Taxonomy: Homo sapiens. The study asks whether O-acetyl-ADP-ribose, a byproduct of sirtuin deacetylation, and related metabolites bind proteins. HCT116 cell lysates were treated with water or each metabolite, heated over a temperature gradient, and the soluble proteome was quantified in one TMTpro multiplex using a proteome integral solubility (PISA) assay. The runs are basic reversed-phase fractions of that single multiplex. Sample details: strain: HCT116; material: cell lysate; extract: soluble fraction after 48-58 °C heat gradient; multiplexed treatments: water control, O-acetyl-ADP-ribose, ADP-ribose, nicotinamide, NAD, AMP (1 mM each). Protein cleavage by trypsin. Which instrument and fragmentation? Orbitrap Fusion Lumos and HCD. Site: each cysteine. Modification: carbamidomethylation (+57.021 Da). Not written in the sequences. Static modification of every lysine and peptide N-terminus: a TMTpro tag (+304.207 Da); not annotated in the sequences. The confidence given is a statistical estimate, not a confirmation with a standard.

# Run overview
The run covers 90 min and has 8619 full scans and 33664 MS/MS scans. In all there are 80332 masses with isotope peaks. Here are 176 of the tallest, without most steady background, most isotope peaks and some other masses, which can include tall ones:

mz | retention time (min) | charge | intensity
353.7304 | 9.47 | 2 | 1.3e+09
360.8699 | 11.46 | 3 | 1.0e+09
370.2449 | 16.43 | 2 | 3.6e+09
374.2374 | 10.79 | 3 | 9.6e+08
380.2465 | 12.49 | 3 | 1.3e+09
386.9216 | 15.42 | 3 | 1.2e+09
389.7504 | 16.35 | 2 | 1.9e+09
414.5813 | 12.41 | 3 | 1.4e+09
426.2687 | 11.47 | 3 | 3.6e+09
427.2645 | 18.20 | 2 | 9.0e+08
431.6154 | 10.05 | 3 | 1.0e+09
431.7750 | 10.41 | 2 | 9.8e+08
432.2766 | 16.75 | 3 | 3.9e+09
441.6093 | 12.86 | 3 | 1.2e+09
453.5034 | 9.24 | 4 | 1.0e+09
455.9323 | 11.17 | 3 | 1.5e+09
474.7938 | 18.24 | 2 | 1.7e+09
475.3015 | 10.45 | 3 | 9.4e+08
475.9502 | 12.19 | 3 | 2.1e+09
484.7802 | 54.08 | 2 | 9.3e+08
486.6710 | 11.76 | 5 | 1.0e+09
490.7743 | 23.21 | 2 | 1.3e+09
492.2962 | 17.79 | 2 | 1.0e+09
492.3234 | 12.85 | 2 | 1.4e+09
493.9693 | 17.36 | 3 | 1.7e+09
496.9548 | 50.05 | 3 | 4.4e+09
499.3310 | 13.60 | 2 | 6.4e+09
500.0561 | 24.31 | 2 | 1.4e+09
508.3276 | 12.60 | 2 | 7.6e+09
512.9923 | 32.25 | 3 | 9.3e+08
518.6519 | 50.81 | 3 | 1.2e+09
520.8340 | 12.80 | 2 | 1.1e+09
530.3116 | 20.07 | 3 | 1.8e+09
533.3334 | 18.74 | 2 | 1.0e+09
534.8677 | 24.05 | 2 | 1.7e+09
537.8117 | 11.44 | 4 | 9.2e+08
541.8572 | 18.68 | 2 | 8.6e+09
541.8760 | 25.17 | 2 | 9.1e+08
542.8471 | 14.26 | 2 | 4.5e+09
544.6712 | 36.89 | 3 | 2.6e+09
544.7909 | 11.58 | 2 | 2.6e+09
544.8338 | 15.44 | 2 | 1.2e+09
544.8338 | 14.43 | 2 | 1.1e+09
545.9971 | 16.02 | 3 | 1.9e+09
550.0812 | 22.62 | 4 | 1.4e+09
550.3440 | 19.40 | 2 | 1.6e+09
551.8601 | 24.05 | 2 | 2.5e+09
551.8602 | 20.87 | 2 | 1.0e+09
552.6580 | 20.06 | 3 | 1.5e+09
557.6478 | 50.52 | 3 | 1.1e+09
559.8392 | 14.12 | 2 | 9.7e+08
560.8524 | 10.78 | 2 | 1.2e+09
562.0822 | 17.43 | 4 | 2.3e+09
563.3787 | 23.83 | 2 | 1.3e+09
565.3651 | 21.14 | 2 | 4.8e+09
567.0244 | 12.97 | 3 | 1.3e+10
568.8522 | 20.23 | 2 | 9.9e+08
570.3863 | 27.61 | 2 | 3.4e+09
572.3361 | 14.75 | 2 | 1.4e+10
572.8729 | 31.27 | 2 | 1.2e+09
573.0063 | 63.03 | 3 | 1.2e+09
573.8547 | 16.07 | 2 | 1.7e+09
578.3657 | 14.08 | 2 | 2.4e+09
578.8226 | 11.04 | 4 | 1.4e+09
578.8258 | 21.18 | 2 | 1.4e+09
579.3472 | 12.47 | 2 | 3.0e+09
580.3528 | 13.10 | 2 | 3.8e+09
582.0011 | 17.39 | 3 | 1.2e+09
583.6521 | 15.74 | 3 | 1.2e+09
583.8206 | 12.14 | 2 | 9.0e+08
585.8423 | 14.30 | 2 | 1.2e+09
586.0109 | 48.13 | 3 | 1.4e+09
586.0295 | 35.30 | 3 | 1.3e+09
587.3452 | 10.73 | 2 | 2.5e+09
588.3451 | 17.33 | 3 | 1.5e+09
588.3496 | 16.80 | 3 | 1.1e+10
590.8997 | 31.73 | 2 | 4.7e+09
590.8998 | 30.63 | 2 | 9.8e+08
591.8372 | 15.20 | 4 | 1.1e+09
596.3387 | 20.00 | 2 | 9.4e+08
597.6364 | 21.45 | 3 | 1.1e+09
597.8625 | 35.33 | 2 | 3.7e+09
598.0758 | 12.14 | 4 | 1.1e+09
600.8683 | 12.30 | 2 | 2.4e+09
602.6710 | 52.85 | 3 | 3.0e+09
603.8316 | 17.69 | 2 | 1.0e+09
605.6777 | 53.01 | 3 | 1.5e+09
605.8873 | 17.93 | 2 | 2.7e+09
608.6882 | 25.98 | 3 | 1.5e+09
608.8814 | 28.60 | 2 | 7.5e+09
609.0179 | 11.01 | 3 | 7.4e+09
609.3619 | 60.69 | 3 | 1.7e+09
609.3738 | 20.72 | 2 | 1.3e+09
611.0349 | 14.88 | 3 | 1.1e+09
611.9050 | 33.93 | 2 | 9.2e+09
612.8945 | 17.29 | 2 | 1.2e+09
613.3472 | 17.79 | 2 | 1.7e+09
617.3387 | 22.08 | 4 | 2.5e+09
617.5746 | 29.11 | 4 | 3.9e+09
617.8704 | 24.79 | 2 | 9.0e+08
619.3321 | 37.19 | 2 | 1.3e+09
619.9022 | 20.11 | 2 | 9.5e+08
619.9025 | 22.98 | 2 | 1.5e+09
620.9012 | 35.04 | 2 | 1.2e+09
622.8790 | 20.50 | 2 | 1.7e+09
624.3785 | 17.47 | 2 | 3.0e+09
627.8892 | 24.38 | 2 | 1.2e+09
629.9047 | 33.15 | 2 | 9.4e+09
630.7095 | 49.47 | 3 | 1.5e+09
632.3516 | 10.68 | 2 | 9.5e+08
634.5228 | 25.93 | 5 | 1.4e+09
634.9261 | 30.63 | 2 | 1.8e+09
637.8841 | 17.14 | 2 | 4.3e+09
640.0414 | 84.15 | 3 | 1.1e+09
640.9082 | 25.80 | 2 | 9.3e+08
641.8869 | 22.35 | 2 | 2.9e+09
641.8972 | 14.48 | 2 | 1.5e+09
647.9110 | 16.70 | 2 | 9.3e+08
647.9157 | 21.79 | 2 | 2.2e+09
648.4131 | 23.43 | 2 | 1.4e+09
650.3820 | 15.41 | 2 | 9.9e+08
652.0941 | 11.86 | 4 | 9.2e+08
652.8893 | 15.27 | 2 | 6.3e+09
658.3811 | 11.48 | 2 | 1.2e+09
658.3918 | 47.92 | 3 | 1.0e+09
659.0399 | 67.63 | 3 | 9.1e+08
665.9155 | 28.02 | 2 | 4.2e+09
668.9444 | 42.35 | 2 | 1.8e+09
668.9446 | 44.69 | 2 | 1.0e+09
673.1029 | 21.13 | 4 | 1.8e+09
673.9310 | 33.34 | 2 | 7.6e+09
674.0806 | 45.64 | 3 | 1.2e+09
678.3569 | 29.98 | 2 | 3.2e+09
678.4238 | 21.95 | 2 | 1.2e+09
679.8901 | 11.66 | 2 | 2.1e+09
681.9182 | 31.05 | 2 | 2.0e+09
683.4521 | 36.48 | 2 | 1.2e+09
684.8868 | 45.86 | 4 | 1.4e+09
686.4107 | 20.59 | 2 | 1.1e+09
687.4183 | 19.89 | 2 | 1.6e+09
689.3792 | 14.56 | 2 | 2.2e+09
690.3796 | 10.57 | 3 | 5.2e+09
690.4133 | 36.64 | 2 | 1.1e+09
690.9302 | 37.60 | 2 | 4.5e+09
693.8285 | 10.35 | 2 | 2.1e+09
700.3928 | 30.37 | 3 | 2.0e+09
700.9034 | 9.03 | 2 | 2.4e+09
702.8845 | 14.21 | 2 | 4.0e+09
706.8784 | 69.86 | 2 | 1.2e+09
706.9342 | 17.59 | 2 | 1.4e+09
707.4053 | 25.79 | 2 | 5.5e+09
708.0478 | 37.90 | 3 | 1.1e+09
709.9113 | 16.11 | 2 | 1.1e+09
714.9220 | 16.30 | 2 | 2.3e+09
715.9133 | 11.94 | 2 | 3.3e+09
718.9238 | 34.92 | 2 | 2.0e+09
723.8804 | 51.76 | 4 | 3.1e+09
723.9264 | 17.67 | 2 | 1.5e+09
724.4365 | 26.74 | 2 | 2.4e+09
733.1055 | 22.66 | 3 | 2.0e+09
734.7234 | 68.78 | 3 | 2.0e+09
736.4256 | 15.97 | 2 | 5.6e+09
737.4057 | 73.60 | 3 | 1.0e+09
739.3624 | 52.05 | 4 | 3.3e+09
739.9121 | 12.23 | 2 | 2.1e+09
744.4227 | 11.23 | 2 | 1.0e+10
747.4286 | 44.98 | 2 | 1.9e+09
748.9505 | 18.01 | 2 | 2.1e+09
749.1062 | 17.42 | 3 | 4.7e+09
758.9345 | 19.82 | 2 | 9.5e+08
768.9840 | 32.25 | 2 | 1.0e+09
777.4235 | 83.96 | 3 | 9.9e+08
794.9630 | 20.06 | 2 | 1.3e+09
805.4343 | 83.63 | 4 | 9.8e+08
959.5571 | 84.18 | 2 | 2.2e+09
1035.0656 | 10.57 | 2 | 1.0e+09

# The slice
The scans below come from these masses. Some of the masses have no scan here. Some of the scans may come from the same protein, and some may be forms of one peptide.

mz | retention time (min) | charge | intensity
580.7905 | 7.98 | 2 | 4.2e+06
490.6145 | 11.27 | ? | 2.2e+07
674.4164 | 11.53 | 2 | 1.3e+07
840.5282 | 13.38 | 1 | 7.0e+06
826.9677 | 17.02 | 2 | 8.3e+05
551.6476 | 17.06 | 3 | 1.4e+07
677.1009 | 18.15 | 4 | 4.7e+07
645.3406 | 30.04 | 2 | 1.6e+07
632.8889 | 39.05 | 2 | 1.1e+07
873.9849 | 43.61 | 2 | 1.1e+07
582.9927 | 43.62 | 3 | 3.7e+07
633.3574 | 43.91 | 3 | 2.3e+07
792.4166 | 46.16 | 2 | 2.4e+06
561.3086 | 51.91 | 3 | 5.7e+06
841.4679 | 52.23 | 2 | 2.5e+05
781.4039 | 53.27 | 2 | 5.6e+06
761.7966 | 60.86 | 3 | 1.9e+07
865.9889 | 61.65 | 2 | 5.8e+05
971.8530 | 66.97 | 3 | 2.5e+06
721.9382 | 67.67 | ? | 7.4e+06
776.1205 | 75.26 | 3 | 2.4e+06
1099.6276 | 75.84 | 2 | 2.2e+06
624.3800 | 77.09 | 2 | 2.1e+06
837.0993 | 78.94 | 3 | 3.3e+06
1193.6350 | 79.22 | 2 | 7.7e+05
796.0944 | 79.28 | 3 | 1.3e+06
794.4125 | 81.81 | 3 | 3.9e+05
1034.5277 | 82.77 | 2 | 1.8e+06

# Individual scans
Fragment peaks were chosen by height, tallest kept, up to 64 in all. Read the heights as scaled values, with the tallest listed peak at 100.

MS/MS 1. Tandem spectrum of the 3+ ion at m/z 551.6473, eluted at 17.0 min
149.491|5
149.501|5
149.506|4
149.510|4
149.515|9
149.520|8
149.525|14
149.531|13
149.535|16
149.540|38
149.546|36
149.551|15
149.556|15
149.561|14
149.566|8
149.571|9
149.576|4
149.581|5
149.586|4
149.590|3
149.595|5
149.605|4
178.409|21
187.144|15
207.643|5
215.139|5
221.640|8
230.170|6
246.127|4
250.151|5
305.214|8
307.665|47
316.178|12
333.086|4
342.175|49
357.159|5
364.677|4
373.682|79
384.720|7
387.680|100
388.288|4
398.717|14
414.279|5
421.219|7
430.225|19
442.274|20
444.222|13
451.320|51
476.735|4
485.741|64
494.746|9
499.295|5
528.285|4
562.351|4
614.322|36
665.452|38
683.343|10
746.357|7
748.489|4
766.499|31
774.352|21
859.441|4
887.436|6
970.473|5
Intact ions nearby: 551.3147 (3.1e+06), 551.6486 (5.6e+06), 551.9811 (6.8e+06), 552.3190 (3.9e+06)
Putative peptide: HGDCLTLTK
Certainty: 99%
Source protein: Proteasome subunit beta type-1 (PSMB1, P20618)
Assigned peaks: [(187.144, "int(LT-CO)"), (215.139, "int(LT)"), (221.640, "b1^2"), (250.151, "b2^2"), (305.214, "intact tag"), (307.665, "b3^2"), (333.086, "int(GDC)"), (387.680, "b4^2"), (414.279, "a1"), (442.274, "b1"), (444.222, "b5^2"), (451.320, "y1"), (485.741, "b6-H2O^2"), (494.746, "b6^2"), (499.295, "b2"), (614.322, "b3"), (665.452, "y3"), (746.357, "a4"), (748.489, "y4-H2O"), (766.499, "y4"), (774.352, "b4"), (859.441, "a5"), (887.436, "b5"), (970.473, "b6-H2O")]

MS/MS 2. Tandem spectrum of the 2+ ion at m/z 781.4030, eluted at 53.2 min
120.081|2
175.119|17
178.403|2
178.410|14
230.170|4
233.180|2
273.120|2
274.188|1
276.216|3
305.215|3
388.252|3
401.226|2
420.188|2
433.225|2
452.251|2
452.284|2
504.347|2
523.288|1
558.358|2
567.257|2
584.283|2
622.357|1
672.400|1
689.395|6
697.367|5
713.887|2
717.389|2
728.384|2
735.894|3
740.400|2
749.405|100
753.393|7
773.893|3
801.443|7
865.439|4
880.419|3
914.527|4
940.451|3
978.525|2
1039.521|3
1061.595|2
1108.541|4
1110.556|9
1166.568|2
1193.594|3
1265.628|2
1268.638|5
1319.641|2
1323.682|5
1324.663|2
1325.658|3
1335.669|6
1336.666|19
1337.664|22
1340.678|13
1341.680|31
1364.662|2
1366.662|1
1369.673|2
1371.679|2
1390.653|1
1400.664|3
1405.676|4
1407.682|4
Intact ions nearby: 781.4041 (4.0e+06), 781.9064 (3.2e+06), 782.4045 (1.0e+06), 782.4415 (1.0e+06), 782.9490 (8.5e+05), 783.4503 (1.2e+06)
Putative peptide: M[Oxidation]AVNEIFFDR
Certainty: 99%
Source protein: DNA replication licensing factor MCM4 (MCM4, P33991)
Assigned peaks: [(120.081, "immonium F"), (175.119, "y1"), (273.120, "y2-NH3"), (305.215, "intact tag"), (420.188, "y3-NH3"), (452.251, "b1"), (523.288, "b2"), (558.358, "b3-CH4SO"), (567.257, "y4-NH3"), (584.283, "y4"), (622.357, "b3"), (672.400, "b4-CH4SO"), (697.367, "y5"), (749.405, "precursor-CH4SO^2"), (801.443, "b5-CH4SO"), (865.439, "b5"), (914.527, "b6-CH4SO"), (940.451, "y7"), (978.525, "b6"), (1039.521, "y8"), (1061.595, "b7-CH4SO"), (1110.556, "y9"), (1323.682, "b9-CH4SO"), (1369.673, "b9-H2O")]

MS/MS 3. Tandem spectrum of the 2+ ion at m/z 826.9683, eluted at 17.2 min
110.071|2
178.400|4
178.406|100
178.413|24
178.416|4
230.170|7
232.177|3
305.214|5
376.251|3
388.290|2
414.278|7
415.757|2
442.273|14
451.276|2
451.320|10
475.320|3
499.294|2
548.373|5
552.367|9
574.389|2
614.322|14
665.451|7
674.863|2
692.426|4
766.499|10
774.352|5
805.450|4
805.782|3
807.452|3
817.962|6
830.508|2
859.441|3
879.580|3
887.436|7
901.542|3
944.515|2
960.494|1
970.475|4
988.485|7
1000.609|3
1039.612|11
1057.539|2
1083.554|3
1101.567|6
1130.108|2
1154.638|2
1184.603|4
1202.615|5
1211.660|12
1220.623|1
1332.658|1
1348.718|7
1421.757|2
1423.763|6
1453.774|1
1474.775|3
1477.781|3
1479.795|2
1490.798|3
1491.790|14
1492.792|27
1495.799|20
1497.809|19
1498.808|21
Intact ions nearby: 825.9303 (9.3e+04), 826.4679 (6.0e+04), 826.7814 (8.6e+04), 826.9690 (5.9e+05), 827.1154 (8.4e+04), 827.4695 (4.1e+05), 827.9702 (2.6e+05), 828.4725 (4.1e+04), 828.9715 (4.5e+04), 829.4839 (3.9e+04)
Same neutral mass as scan 1, in a different charge state and at about the same time. Recurring here: that scan's b1, b2, b3, b4, b5, y1, y3 and y4.
Putative peptide: HGDCLTLTK
Certainty: 99%
Source protein: Proteasome subunit beta type-1 (PSMB1, P20618)
Assigned peaks: [(110.071, "immonium H"), (305.214, "intact tag"), (414.278, "a1"), (442.273, "b1"), (451.320, "y1"), (499.294, "b2"), (552.367, "y2"), (614.322, "b3"), (665.451, "y3"), (766.499, "y4"), (774.352, "b4"), (817.962, "precursor-H2O^2"), (859.441, "a5"), (879.580, "y5"), (887.436, "b5"), (960.494, "a6"), (970.475, "b6-H2O"), (988.485, "b6"), (1039.612, "y6"), (1083.554, "b7-H2O"), (1101.567, "b7"), (1154.638, "y7"), (1184.603, "b8-H2O"), (1202.615, "b8"), (1211.660, "y8")]

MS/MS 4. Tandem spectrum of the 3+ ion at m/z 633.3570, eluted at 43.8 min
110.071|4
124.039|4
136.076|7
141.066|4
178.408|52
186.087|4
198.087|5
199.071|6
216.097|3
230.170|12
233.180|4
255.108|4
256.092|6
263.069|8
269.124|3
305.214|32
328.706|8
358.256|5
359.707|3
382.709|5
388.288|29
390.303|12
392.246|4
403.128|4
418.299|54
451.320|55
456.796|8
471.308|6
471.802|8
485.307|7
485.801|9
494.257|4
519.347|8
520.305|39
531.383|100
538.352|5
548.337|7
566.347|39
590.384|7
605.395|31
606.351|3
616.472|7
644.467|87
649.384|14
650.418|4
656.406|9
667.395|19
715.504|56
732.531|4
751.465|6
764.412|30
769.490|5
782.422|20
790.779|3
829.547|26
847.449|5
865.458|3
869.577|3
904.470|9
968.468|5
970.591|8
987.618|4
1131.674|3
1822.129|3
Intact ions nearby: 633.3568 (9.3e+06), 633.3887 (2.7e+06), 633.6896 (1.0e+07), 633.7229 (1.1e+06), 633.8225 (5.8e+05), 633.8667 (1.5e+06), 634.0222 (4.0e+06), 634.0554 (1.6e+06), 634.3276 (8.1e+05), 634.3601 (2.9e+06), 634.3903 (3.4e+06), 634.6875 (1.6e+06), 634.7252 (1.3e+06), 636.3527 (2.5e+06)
Putative peptide: ILIANT[Dehydrated]GM[Oxidation]DTDK
Certainty: 70%
Other candidates: ILIANTGM[Oxidation]D[Dehydrated]TDK, 15%
The fragments leave the site open.
Source protein: T-complex protein 1 subunit beta (CCT2, P78371)
Assigned peaks for the first candidate: [(141.066, "int(T[Dehydrated]G)"), (186.087, "int(AN)"), (198.087, "int(NT[Dehydrated])"), (255.108, "int(NT[Dehydrated]G)"), (263.069, "int(M[Oxidation]D)"), (269.124, "int(ANT[Dehydrated])"), (305.214, "intact tag"), (382.709, "y4-H2O^2"), (390.303, "a1"), (403.128, "int(T[Dehydrated]GM[Oxidation]D)"), (418.299, "b1"), (451.320, "y1"), (494.257, "y11^3"), (531.383, "b2"), (548.337, "y2-H2O"), (566.347, "y2"), (616.472, "a3"), (644.467, "b3"), (649.384, "y3-H2O"), (667.395, "y3"), (715.504, "b4"), (764.412, "y4-H2O"), (782.422, "y4"), (829.547, "b5"), (865.458, "y5-CH4SO"), (968.468, "y6-H2O")]

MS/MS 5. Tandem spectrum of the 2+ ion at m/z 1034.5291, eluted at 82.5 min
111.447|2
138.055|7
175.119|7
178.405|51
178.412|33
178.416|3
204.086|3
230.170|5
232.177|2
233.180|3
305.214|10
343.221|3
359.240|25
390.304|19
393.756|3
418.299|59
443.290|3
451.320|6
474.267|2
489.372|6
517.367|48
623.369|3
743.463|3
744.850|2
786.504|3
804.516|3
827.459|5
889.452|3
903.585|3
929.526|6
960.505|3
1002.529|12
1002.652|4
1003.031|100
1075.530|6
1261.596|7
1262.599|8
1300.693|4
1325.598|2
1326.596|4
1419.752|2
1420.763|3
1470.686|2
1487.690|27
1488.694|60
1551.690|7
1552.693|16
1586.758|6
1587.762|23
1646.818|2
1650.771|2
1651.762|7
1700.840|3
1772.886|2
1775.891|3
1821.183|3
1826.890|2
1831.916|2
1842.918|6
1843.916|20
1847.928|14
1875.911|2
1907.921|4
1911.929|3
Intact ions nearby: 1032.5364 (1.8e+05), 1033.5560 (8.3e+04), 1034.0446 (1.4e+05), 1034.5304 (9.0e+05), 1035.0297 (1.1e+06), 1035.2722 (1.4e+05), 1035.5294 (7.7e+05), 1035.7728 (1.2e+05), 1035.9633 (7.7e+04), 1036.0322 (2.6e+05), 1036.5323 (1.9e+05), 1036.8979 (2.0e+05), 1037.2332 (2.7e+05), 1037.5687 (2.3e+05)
Putative peptide: IVPEGEWGQFM[Oxidation]DALR
Certainty: 99%
Source protein: RNA cytosine C(5)-methyltransferase NSUN2 (NSUN2, Q08J23)
Assigned peaks: [(175.119, "y1"), (305.214, "intact tag"), (359.240, "y3"), (390.304, "a1"), (418.299, "b1"), (474.267, "y4"), (489.372, "a2"), (517.367, "b2"), (743.463, "b4"), (889.452, "y8-CH4SO"), (929.526, "b6"), (1002.529, "precursor-CH4SO^2"), (1075.530, "y9-CH4SO"), (1261.596, "y11-CH4SO"), (1262.599, "y11-CH4SO 13C"), (1300.693, "b9"), (1325.598, "y11"), (1487.690, "y13-CH4SO"), (1551.690, "y13"), (1586.758, "y14-CH4SO"), (1650.771, "y14")]

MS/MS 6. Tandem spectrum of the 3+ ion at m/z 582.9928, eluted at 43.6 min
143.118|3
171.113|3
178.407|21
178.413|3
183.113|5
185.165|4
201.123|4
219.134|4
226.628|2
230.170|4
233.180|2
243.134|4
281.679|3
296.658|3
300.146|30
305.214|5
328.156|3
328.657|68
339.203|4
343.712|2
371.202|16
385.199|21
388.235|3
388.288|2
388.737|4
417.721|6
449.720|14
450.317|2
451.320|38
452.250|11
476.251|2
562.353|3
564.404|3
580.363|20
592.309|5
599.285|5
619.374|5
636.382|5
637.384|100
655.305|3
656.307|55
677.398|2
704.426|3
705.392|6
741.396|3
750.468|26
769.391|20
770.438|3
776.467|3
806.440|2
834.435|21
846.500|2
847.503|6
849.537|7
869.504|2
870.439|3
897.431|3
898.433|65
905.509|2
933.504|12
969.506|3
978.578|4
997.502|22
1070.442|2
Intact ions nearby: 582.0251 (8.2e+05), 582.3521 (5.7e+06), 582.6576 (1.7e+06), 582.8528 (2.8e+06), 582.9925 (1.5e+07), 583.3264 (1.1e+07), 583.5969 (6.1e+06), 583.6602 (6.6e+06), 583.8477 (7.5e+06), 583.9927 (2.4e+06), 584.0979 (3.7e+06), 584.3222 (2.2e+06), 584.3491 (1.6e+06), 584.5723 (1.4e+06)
Putative peptide: M[Oxidation]M[Oxidation]GLEVLGEK
Certainty: 99%
Source protein: RNA cytosine C(5)-methyltransferase NSUN2 (NSUN2, Q08J23)
Assigned peaks: [(143.118, "int(GL-CO)"), (171.113, "int(GL)"), (243.134, "int(LE)"), (281.679, "y2-H2O^2"), (305.214, "intact tag"), (451.320, "y1"), (452.250, "b1"), (562.353, "y2-H2O"), (580.363, "y2"), (592.309, "b3-CH4SO"), (599.285, "b2"), (619.374, "y3-H2O"), (637.384, "y3"), (656.307, "b3"), (705.392, "b4-CH4SO"), (741.396, "a4"), (750.468, "y4"), (769.391, "b4"), (834.435, "b5-CH4SO"), (849.537, "y5"), (870.439, "a5"), (898.433, "b5"), (933.504, "b6-CH4SO"), (969.506, "a6"), (978.578, "y6"), (997.502, "b6")]

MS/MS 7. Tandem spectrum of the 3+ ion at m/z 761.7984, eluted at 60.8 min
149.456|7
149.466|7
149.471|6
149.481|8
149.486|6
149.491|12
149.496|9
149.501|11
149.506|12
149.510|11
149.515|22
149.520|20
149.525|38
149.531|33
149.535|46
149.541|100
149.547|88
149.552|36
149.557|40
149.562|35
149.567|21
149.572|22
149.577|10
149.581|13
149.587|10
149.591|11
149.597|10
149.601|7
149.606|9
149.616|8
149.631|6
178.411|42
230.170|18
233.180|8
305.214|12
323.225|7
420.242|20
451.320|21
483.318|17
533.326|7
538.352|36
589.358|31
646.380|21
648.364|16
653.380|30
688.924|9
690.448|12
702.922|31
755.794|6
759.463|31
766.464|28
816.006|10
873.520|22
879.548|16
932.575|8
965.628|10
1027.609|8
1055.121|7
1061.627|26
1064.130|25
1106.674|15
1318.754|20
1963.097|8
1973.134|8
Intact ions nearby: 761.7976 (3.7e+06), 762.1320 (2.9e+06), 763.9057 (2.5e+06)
Putative peptide: DIKPDNLLLDSK
Certainty: 99%
Source protein: Serine/threonine-protein kinase 38 (STK38, Q15208)
Assigned peaks: [(305.214, "intact tag"), (420.242, "b1"), (451.320, "y1"), (483.318, "b3^2"), (533.326, "b2"), (538.352, "y2"), (589.358, "b5^2"), (646.380, "b6^2"), (653.380, "y3"), (702.922, "b7^2"), (755.794, "precursor-H2O^3"), (759.463, "b8^2"), (766.464, "y4"), (816.006, "b9^2"), (873.520, "b10^2"), (879.548, "y5"), (932.575, "y11^2"), (965.628, "b3"), (1106.674, "y7"), (1318.754, "y9")]

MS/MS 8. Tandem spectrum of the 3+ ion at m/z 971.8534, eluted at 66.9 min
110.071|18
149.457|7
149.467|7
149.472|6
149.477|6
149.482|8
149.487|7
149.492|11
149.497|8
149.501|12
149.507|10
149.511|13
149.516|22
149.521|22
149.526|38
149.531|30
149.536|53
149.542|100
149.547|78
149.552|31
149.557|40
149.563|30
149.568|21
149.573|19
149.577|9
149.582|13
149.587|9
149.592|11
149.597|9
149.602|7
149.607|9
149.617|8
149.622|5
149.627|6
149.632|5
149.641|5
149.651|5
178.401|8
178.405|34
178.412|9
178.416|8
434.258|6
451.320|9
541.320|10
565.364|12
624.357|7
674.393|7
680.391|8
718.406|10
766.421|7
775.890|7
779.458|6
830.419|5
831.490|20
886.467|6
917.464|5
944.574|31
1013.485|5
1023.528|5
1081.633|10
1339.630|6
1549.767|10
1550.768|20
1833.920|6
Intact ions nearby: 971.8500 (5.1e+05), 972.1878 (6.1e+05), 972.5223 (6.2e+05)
Putative peptide: EIGNLLHPSVPISNDEDVDNK
Certainty: 99%
Source protein: Serine--tRNA ligase, cytoplasmic (SARS1, P49591)
Assigned peaks: [(110.071, "immonium H"), (434.258, "b1"), (451.320, "y1"), (541.320, "b7^2"), (565.364, "y2"), (624.357, "b9-H2O^2"), (680.391, "y3"), (718.406, "b4"), (779.458, "y4"), (831.490, "b5"), (944.574, "b6"), (1023.528, "y6"), (1081.633, "b7"), (1339.630, "y9"), (1549.767, "y11")]

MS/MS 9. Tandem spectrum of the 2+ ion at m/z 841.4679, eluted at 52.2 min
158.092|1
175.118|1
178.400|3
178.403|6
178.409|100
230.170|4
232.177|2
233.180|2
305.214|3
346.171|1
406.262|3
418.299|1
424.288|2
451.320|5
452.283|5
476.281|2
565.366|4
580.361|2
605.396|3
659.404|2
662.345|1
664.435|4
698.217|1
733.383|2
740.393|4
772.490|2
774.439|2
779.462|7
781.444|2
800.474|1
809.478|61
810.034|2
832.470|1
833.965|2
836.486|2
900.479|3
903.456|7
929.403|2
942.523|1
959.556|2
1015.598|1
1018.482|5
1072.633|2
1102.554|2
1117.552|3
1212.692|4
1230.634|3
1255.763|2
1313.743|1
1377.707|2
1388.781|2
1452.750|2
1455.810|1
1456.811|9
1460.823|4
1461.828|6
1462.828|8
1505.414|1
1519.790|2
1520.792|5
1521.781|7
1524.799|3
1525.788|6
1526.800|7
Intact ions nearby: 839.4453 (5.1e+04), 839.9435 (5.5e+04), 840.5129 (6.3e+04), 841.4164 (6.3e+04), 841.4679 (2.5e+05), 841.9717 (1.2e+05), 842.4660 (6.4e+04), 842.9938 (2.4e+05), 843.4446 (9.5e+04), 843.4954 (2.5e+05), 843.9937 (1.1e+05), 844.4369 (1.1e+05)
Putative peptide: FIVDYCEK
Certainty: 90%
Source protein: KIF-binding protein (KIFBP, Q96EK5)
Assigned peaks: [(305.214, "intact tag"), (424.288, "a1"), (451.320, "y1"), (452.283, "b1"), (565.366, "b2"), (580.361, "y2"), (664.435, "b3"), (740.393, "y3"), (779.462, "b4"), (903.456, "y4"), (942.523, "b5"), (1018.482, "y5"), (1102.554, "b6"), (1117.552, "y6"), (1230.634, "y7")]

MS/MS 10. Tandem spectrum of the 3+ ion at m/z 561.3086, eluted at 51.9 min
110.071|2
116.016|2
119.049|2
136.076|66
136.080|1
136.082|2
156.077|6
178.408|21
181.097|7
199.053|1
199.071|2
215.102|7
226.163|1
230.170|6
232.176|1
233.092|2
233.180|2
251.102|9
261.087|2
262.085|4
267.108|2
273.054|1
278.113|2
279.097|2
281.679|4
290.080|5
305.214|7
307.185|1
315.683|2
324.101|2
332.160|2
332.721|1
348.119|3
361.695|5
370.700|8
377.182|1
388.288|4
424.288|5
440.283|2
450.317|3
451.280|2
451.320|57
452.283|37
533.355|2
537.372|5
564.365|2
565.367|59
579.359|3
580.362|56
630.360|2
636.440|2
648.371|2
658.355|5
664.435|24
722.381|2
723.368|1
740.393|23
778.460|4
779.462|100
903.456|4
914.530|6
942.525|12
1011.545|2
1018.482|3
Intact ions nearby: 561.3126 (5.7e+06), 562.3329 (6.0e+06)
Same neutral mass as scan 9, at another charge and at about the same time. Shared peaks include that scan's b3, b4, b5, y1, y2, y3, y4 and y5.
Putative peptide: FIVDYCEK
Certainty: 99%
Source protein: KIF-binding protein (KIFBP, Q96EK5)
Assigned peaks: [(136.076, "immonium Y"), (215.102, "int(VD)"), (226.163, "y1^2"), (251.102, "int(DY-CO)"), (262.085, "int(CE-CO)"), (279.097, "int(DY)"), (281.679, "y2-H2O^2"), (290.080, "int(CE)"), (305.214, "intact tag"), (324.101, "int(YC)"), (361.695, "y3-H2O^2"), (370.700, "y3^2"), (424.288, "a1"), (451.320, "y1"), (452.283, "b1"), (537.372, "a2"), (565.367, "b2"), (580.362, "y2"), (636.440, "a3"), (664.435, "b3"), (722.381, "y3-H2O"), (723.368, "y3-NH3"), (740.393, "y3"), (779.462, "b4"), (903.456, "y4"), (914.530, "a5"), (942.525, "b5"), (1018.482, "y5")]

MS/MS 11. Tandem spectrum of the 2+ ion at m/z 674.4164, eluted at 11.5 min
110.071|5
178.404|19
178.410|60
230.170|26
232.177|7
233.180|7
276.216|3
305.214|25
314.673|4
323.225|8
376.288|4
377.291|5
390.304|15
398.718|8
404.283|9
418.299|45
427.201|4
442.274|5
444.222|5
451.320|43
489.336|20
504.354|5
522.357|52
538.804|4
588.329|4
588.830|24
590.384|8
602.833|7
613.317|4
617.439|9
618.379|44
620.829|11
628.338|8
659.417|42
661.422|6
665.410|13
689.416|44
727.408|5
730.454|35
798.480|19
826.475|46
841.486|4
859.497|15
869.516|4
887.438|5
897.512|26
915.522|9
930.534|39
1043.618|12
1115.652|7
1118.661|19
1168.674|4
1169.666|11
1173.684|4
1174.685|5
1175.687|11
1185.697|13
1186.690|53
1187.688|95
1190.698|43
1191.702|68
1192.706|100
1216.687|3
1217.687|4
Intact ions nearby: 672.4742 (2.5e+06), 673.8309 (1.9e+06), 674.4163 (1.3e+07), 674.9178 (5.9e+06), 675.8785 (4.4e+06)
Putative peptide: LAEAHAK
Certainty: 99%
Source protein: DNA replication licensing factor MCM4 (MCM4, P33991)
Assigned peaks: [(110.071, "immonium H"), (305.214, "intact tag"), (390.304, "a1"), (418.299, "b1"), (451.320, "y1"), (489.336, "b2"), (522.357, "y2"), (590.384, "a3"), (618.379, "b3"), (659.417, "y3"), (661.422, "a4"), (665.410, "precursor-H2O^2"), (689.416, "b4"), (730.454, "y4"), (798.480, "a5"), (826.475, "b5"), (841.486, "y5-H2O"), (859.497, "y5"), (869.516, "a6"), (897.512, "b6"), (930.534, "y6")]

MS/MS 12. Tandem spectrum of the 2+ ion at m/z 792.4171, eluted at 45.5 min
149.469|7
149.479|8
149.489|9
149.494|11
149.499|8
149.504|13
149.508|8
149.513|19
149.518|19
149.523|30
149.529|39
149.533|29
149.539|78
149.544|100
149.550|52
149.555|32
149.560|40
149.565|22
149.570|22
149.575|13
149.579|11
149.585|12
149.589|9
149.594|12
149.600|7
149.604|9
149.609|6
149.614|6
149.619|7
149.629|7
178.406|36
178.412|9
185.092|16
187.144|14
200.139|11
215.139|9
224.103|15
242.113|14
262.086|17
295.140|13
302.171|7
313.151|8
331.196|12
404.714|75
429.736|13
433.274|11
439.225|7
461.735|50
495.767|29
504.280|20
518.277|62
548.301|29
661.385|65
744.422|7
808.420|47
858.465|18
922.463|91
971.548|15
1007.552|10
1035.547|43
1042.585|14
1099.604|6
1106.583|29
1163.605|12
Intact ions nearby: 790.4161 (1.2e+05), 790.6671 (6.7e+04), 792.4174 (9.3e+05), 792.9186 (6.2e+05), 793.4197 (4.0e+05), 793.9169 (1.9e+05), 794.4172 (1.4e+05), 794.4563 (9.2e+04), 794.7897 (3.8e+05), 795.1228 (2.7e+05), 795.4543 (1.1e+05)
Putative peptide: QDLM[Oxidation]NIAGTTLS
Certainty: 99%
Source protein: T-complex protein 1 subunit beta (CCT2, P78371)
Assigned peaks: [(302.171, "y3-H2O"), (433.274, "b1"), (548.301, "b2"), (661.385, "b3"), (744.422, "b4-CH4SO"), (808.420, "b4"), (858.465, "b5-CH4SO"), (922.463, "b5"), (971.548, "b6-CH4SO"), (1007.552, "a6"), (1035.547, "b6"), (1042.585, "b7-CH4SO"), (1099.604, "b8-CH4SO"), (1106.583, "b7"), (1163.605, "b8")]

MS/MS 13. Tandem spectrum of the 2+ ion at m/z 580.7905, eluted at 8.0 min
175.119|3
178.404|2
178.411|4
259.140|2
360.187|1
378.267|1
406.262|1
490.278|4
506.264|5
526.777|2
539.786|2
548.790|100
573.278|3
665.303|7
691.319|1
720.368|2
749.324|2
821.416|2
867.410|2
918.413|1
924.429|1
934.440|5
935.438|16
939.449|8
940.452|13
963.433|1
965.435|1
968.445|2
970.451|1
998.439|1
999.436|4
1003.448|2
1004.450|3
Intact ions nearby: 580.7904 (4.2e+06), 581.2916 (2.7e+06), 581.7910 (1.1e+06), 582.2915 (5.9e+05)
Putative peptide: TM[Oxidation]CATTR
Certainty: 50%
Source protein: Serine--tRNA ligase, cytoplasmic (SARS1, P49591), if the peptide is right
Assigned peaks: [(175.119, "y1"), (259.140, "y2-NH3"), (360.187, "y3-NH3"), (378.267, "a1"), (406.262, "b1"), (548.790, "precursor-CH4SO^2"), (691.319, "y6-CH4SO"), (720.368, "b4-CH4SO"), (821.416, "b5-CH4SO"), (867.410, "b5-H2O"), (968.445, "b6-H2O")]

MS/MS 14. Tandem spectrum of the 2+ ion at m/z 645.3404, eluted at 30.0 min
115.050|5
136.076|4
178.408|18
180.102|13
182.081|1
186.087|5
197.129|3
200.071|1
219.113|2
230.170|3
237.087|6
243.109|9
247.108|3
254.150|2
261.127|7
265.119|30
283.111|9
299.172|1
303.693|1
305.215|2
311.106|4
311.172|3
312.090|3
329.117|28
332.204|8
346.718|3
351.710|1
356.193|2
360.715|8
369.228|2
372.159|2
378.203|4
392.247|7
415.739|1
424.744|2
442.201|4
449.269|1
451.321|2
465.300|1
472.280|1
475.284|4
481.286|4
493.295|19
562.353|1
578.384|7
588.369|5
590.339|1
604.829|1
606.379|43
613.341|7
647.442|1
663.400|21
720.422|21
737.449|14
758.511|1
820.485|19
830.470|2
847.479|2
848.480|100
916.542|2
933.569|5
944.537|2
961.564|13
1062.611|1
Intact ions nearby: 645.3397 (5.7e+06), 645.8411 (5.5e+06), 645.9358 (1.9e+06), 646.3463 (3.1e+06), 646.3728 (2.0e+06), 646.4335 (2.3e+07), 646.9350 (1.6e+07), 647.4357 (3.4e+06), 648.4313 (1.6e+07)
Putative peptide: STIGGQIM[Oxidation]Y
Certainty: 99%
Source protein: Eukaryotic peptide chain release factor GTP-binding subunit ERF3A (GSPT1, P15170)
Assigned peaks: [(115.050, "int(GG)"), (136.076, "immonium Y"), (182.081, "y1"), (186.087, "int(GQ)"), (243.109, "int(GGQ)"), (261.127, "int(IM[Oxidation])"), (265.119, "y2-CH4SO"), (299.172, "int(GQI)"), (305.215, "intact tag"), (311.106, "y2-H2O"), (329.117, "y2"), (356.193, "int(IGGQ)"), (378.203, "y3-CH4SO"), (392.247, "b1"), (442.201, "y3"), (465.300, "a2"), (475.284, "b2-H2O"), (493.295, "b2"), (578.384, "a3"), (588.369, "b3-H2O"), (606.379, "b3"), (613.341, "precursor-CH4SO^2"), (663.400, "b4"), (720.422, "b5"), (820.485, "a6"), (830.470, "b6-H2O"), (848.480, "b6"), (933.569, "a7"), (944.537, "b7-NH3"), (961.564, "b7")]

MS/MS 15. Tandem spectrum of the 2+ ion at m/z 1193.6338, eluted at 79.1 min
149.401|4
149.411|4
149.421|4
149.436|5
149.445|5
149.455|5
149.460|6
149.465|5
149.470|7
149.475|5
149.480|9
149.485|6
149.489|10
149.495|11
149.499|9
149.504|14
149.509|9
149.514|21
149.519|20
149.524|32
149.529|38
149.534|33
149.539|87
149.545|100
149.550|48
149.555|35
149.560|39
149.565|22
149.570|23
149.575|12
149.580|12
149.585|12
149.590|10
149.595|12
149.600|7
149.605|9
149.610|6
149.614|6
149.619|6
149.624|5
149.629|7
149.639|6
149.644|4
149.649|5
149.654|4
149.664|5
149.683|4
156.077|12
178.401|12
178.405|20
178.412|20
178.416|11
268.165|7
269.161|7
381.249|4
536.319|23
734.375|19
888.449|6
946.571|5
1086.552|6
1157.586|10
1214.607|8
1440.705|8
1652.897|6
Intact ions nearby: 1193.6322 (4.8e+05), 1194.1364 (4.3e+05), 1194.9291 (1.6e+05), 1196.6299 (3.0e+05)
Putative peptide: GGGGGGSPGPTAGPEPLSLPGILH
Certainty: 85%
Source protein: Striatin-4 (STRN4, Q9NRL3)
Assigned peaks: [(156.077, "y1"), (269.161, "y2"), (536.319, "y5"), (734.375, "b7"), (888.449, "b9"), (946.571, "y9"), (1086.552, "b11"), (1157.586, "b12"), (1214.607, "b13"), (1440.705, "b15"), (1652.897, "y17")]

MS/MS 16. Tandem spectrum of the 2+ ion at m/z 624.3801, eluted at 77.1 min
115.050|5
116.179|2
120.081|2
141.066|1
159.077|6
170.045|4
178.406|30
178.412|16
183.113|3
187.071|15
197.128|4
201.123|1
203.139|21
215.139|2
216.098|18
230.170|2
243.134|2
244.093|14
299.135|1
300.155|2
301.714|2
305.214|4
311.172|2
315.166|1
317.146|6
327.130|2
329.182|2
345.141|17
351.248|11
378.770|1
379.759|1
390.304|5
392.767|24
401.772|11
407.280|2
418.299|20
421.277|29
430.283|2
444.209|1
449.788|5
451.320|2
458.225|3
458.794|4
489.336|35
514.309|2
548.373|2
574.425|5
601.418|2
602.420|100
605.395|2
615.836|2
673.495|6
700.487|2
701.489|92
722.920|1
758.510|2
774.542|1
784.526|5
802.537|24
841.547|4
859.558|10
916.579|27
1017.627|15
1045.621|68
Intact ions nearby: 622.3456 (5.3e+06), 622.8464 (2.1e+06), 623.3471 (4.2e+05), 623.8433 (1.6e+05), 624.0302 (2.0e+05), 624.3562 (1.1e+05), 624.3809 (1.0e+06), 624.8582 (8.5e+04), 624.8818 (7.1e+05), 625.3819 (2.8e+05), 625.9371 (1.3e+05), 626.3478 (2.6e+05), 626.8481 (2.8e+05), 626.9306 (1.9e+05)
Putative peptide: LALVTGGEIA
Certainty: 99%
Source protein: T-complex protein 1 subunit beta (CCT2, P78371)
Assigned peaks: [(115.050, "int(GG)"), (141.066, "int(TG-H2O)"), (159.077, "int(TG)"), (183.113, "int(VT-H2O)"), (187.071, "int(GE)"), (201.123, "int(VT)"), (203.139, "y2"), (215.139, "int(EI-CO)"), (216.098, "int(TGG)"), (243.134, "int(EI)"), (244.093, "int(GGE)"), (300.155, "int(GEI)"), (305.214, "intact tag"), (315.166, "int(VTGG)"), (345.141, "int(TGGE)"), (390.304, "a1"), (418.299, "b1"), (489.336, "b2"), (574.425, "a3"), (602.420, "b3"), (673.495, "a4"), (701.489, "b4"), (774.542, "a5"), (784.526, "b5-H2O"), (802.537, "b5"), (841.547, "b6-H2O"), (859.558, "b6"), (916.579, "b7"), (1017.627, "a8"), (1045.621, "b8")]

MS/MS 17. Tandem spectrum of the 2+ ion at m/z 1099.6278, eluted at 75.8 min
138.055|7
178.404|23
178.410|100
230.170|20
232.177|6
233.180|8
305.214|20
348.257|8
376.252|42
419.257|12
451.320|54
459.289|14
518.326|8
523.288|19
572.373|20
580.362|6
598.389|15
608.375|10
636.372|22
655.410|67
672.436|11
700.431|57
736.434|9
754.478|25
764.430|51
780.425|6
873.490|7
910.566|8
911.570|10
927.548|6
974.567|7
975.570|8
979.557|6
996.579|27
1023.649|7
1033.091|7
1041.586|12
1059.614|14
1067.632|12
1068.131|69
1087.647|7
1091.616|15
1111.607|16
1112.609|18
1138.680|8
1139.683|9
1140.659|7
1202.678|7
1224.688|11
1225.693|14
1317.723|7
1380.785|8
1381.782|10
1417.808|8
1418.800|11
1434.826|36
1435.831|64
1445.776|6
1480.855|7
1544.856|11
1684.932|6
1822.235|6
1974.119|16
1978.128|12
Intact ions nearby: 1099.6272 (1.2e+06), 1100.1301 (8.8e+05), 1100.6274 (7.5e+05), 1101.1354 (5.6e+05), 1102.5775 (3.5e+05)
Putative peptide: AM[Oxidation]LQPLLDNQVGFK
Certainty: 99%
Source protein: Proteasome subunit beta type-1 (PSMB1, P20618)
Assigned peaks: [(305.214, "intact tag"), (348.257, "a1"), (376.252, "b1"), (451.320, "y1"), (459.289, "b2-CH4SO"), (523.288, "b2"), (572.373, "b3-CH4SO"), (598.389, "y2"), (608.375, "a3"), (636.372, "b3"), (655.410, "y3"), (700.431, "b4-CH4SO"), (736.434, "a4"), (754.478, "y4"), (764.430, "b4"), (910.566, "b6-CH4SO"), (974.567, "b6"), (975.570, "b6 13C"), (979.557, "y6-NH3"), (996.579, "y6"), (1023.649, "b7-CH4SO"), (1067.632, "precursor-CH4SO^2"), (1087.647, "b7"), (1111.607, "y7"), (1112.609, "y7 13C"), (1138.680, "b8-CH4SO"), (1139.683, "b8-CH4SO 13C"), (1202.678, "b8"), (1224.688, "y8"), (1225.693, "y8 13C"), (1380.785, "b10-CH4SO"), (1381.782, "b10-CH4SO 13C"), (1417.808, "y10-NH3"), (1418.800, "y10-NH3 13C"), (1434.826, "y10")]

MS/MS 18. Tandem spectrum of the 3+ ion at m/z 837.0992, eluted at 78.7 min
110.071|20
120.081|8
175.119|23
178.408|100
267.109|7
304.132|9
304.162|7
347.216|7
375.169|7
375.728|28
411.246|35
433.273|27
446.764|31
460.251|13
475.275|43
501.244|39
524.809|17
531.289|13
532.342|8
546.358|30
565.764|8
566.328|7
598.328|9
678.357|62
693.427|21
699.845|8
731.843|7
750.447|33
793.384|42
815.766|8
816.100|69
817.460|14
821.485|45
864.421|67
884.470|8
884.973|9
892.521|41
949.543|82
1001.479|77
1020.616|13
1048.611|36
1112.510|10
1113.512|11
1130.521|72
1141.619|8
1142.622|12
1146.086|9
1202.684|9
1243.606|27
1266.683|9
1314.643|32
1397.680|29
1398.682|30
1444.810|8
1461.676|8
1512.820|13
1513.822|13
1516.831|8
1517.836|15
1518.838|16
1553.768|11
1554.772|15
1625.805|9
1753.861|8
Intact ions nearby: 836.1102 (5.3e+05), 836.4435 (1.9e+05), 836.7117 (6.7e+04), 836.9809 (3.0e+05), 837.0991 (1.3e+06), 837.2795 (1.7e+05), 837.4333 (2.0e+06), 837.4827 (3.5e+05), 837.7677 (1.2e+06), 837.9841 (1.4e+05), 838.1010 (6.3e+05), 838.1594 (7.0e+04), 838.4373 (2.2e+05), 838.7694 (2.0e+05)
Putative peptide: QLFGAAGVM[Oxidation]AIEHADFAGVER
Certainty: 99%
Source protein: T-complex protein 1 subunit beta (CCT2, P78371)
Assigned peaks: [(110.071, "immonium H"), (120.081, "immonium F"), (175.119, "y1"), (267.109, "int(EH)"), (304.132, "int(GVM[Oxidation])"), (304.162, "y2"), (375.169, "int(AGVM[Oxidation])"), (433.273, "b1"), (460.251, "y4"), (501.244, "y9^2"), (531.289, "y5"), (546.358, "b2"), (565.764, "y10^2"), (678.357, "y6"), (693.427, "b3"), (750.447, "b4"), (793.384, "y7"), (815.766, "precursor-CH4SO^3"), (821.485, "b5"), (864.421, "y8"), (892.521, "b6"), (949.543, "b7"), (1001.479, "y9"), (1020.616, "a8"), (1048.611, "b8"), (1112.510, "y10-H2O"), (1113.512, "y10-H2O 13C"), (1130.521, "y10"), (1202.684, "b10-CH4SO"), (1243.606, "y11"), (1266.683, "b10"), (1314.643, "y12"), (1397.680, "y13-CH4SO"), (1398.682, "y13-CH4SO 13C"), (1444.810, "b12-CH4SO"), (1461.676, "y13"), (1553.768, "y15-CH4SO"), (1554.772, "y15-CH4SO 13C")]

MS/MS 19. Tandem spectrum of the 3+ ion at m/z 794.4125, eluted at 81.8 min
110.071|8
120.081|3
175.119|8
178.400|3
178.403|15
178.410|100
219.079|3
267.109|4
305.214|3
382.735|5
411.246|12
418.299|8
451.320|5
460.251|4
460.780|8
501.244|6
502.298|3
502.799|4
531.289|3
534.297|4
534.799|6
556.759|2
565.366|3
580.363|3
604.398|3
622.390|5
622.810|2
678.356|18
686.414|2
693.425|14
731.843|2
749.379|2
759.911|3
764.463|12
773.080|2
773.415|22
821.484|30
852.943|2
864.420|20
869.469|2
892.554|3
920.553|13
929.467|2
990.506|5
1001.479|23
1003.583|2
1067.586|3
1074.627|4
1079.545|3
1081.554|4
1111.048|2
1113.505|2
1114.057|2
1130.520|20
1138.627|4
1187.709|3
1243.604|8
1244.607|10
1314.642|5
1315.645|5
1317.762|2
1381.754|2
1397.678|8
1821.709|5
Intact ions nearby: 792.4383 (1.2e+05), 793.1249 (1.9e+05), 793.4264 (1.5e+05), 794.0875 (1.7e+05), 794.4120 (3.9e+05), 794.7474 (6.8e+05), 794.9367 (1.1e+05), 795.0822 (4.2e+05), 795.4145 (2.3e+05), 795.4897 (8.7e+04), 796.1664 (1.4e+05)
Relative to scan 18, this peptide measures about 128.06 Da lighter. Recurring here: that scan's y5, y6, y8, y9, y9^2, y10, y11 and y12. Moved by the same mass: scan 18's b2 to 418.299 (b1 here), b3 to 565.366 (b2 here), b4 to 622.390 (b3 here), b5 to 693.425 (b4 here), b6 to 764.463 (b5 here).
Putative peptide: LFGAAGVM[Oxidation]AIEHADFAGVER
Certainty: 99%
Source protein: T-complex protein 1 subunit beta (CCT2, P78371)
Assigned peaks: [(110.071, "immonium H"), (120.081, "immonium F"), (175.119, "y1"), (219.079, "int(M[Oxidation]A)"), (267.109, "int(EH)"), (305.214, "intact tag"), (418.299, "b1"), (460.251, "y4"), (501.244, "y9^2"), (531.289, "y5"), (556.759, "y10-H2O^2"), (565.366, "b2"), (622.390, "b3"), (678.356, "y6"), (693.425, "b4"), (764.463, "b5"), (773.080, "precursor-CH4SO^3"), (821.484, "b6"), (864.420, "y8"), (892.554, "a7"), (920.553, "b7"), (1001.479, "y9"), (1003.583, "b8-CH4SO"), (1067.586, "b8"), (1074.627, "b9-CH4SO"), (1113.505, "y10-NH3"), (1130.520, "y10"), (1138.627, "b9"), (1187.709, "b10-CH4SO"), (1243.604, "y11"), (1244.607, "y11 13C"), (1314.642, "y12"), (1315.645, "y12 13C"), (1397.678, "y13-CH4SO")]

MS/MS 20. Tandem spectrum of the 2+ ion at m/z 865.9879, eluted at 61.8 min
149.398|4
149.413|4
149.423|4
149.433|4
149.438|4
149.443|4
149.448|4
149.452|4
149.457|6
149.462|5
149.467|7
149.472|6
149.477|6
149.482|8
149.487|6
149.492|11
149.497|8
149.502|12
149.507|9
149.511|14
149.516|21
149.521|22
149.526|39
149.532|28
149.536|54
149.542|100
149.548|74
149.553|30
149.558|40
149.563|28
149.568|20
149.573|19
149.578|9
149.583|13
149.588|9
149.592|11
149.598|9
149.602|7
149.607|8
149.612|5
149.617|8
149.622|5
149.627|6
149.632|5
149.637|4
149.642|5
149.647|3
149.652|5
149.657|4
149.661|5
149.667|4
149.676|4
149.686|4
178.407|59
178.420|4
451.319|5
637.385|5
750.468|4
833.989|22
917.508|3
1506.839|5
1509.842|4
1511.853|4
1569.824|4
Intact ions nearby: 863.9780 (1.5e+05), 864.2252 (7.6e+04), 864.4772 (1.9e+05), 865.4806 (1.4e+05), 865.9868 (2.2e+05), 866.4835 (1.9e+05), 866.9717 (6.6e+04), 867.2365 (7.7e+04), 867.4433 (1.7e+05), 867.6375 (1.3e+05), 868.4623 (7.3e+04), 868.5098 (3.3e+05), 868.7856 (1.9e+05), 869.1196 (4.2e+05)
Relative to scan 6, the neutral mass is about 16.00 Da lighter. Recurring here: that scan's y1, y3 and y4.
Putative peptide: M[Oxidation]MGLEVLGEK
Certainty: 55%
Other candidates: MM[Oxidation]GLEVLGEK, 30%
The fragments leave the site open.
Source protein: RNA cytosine C(5)-methyltransferase NSUN2 (NSUN2, Q08J23)
Assigned peaks for the first candidate: [(451.319, "y1"), (637.385, "y3"), (750.468, "y4"), (833.989, "precursor-CH4SO^2"), (917.508, "b6-CH4SO")]

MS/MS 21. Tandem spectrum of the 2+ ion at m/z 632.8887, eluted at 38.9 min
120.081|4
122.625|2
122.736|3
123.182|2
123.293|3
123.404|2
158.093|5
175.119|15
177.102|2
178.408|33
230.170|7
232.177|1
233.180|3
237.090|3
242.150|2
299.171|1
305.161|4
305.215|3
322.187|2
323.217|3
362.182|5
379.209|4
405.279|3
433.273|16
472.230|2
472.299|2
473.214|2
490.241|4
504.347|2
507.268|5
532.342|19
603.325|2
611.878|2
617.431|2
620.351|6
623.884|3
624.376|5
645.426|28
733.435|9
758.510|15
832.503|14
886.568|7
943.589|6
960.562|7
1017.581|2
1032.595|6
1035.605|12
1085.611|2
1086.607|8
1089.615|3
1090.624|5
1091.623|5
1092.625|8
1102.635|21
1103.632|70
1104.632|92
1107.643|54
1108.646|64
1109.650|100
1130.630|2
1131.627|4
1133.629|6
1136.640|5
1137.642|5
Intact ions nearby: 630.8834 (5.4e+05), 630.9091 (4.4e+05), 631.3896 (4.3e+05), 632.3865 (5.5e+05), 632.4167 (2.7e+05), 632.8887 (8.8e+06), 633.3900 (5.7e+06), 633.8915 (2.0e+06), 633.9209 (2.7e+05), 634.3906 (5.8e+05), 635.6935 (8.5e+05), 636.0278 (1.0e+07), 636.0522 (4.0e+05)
Putative peptide: QVIIQGFR
Certainty: 99%
Source protein: Structural maintenance of chromosomes protein 3 (SMC3, Q9UQE7)
Assigned peaks: [(120.081, "immonium F"), (158.093, "y1-NH3"), (175.119, "y1"), (299.171, "int(IQG)"), (305.161, "y2-NH3"), (305.215, "intact tag"), (322.187, "y2"), (362.182, "y3-NH3"), (379.209, "y3"), (405.279, "a1"), (433.273, "b1"), (490.241, "y4-NH3"), (504.347, "a2"), (507.268, "y4"), (532.342, "b2"), (603.325, "y5-NH3"), (617.431, "a3"), (620.351, "y5"), (623.884, "precursor-H2O^2"), (624.376, "precursor-NH3^2"), (645.426, "b3"), (733.435, "y6"), (758.510, "b4"), (832.503, "y7"), (886.568, "b5"), (943.589, "b6")]

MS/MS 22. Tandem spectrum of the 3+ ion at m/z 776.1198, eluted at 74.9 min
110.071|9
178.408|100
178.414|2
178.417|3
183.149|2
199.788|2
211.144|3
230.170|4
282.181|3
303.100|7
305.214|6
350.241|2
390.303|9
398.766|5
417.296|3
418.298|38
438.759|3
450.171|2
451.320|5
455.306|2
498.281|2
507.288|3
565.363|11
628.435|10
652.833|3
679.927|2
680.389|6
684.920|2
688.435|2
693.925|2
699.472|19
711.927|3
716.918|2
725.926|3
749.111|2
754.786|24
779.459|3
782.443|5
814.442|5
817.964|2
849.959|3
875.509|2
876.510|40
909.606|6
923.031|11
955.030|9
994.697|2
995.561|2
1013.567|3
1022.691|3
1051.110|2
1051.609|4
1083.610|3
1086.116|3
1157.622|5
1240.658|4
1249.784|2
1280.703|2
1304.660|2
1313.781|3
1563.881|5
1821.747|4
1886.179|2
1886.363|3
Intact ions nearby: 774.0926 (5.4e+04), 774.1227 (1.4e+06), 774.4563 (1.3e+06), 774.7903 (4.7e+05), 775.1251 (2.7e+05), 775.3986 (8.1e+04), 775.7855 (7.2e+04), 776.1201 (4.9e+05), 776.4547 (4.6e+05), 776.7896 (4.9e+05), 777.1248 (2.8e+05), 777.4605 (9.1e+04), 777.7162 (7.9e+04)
Putative peptide: LPIAPLIM[Oxidation]GSHPVDNK
Certainty: 99%
Source protein: Mediator of RNA polymerase II transcription subunit 1 (MED1, Q15648)
Assigned peaks: [(110.071, "immonium H"), (183.149, "int(PI-CO)"), (211.144, "int(PI)"), (282.181, "int(PIA)"), (305.214, "intact tag"), (390.303, "a1"), (418.298, "b1"), (438.759, "y5^2"), (451.320, "y1"), (498.281, "y6-H2O^2"), (507.288, "y6^2"), (565.363, "y2"), (628.435, "b3"), (652.833, "y9^2"), (680.389, "y3"), (699.472, "b4"), (716.918, "b11-H2O^2"), (725.926, "b11^2"), (754.786, "precursor-CH4SO^3"), (779.459, "y4"), (782.443, "y12-CH4SO^2"), (814.442, "y12^2"), (817.964, "y13-CH4SO^2"), (849.959, "y13^2"), (876.510, "y5"), (909.606, "b6"), (923.031, "y15-CH4SO^2"), (955.030, "y15^2"), (994.697, "a7"), (995.561, "y6-H2O"), (1013.567, "y6"), (1022.691, "b7"), (1157.622, "y8"), (1240.658, "y9-CH4SO"), (1249.784, "b10-CH4SO"), (1304.660, "y9"), (1313.781, "b10"), (1563.881, "y12-CH4SO")]

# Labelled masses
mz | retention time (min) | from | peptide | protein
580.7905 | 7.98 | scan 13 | TM[Oxidation]CATTR (uncertain) | SARS1, if the peptide is right
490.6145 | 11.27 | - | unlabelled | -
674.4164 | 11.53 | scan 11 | LAEAHAK | MCM4
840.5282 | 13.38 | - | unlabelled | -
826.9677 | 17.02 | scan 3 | HGDCLTLTK | PSMB1
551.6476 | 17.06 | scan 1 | HGDCLTLTK | PSMB1
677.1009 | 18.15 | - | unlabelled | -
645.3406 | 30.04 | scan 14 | STIGGQIM[Oxidation]Y | GSPT1
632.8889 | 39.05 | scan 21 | QVIIQGFR | SMC3
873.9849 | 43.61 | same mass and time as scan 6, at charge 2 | M[Oxidation]M[Oxidation]GLEVLGEK | NSUN2
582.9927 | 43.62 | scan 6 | M[Oxidation]M[Oxidation]GLEVLGEK | NSUN2
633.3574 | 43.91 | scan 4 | ILIANT[Dehydrated]GM[Oxidation]DTDK (site uncertain) | CCT2
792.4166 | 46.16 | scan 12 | QDLM[Oxidation]NIAGTTLS | CCT2
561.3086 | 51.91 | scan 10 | FIVDYCEK | KIFBP
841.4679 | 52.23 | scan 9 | FIVDYCEK | KIFBP
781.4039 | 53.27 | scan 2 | M[Oxidation]AVNEIFFDR | MCM4
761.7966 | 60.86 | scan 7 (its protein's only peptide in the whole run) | DIKPDNLLLDSK | STK38 (rests on one peptide)
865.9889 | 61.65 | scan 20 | M[Oxidation]MGLEVLGEK (site uncertain) | NSUN2
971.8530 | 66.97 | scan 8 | EIGNLLHPSVPISNDEDVDNK | SARS1
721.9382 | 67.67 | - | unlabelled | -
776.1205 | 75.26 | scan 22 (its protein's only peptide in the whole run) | LPIAPLIM[Oxidation]GSHPVDNK | MED1 (rests on one peptide)
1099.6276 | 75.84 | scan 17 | AM[Oxidation]LQPLLDNQVGFK | PSMB1
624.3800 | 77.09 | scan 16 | LALVTGGEIA | CCT2
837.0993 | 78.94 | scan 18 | QLFGAAGVM[Oxidation]AIEHADFAGVER | CCT2
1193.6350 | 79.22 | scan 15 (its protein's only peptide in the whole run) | GGGGGGSPGPTAGPEPLSLPGILH | STRN4 (rests on one peptide)
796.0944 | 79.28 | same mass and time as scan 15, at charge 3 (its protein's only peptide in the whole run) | GGGGGGSPGPTAGPEPLSLPGILH | STRN4 (rests on one peptide)
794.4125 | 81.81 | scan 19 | LFGAAGVM[Oxidation]AIEHADFAGVER | CCT2
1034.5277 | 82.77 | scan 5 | IVPEGEWGQFM[Oxidation]DALR | NSUN2

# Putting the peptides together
- Scans 1, 3 and 17: 2 peptides of Proteasome subunit beta type-1 (PSMB1, P20618). These scans cover residues 86-94 and 171-184 of its 241 residues.
- Scans 2 and 11: 2 peptides of DNA replication licensing factor MCM4 (MCM4, P33991). These scans cover residues 239-248 and 740-746 of its 863 residues.
- Scans 4, 12, 16, 18 and 19: 5 peptides of T-complex protein 1 subunit beta (CCT2, P78371). These scans cover residues 157-168, 237-248 and 302-332 of its 535 residues.
- Scans 5, 6 and 20: 2 peptides of RNA cytosine C(5)-methyltransferase NSUN2 (NSUN2, Q08J23). These scans cover residues 57-71 and 701-710 of its 767 residues.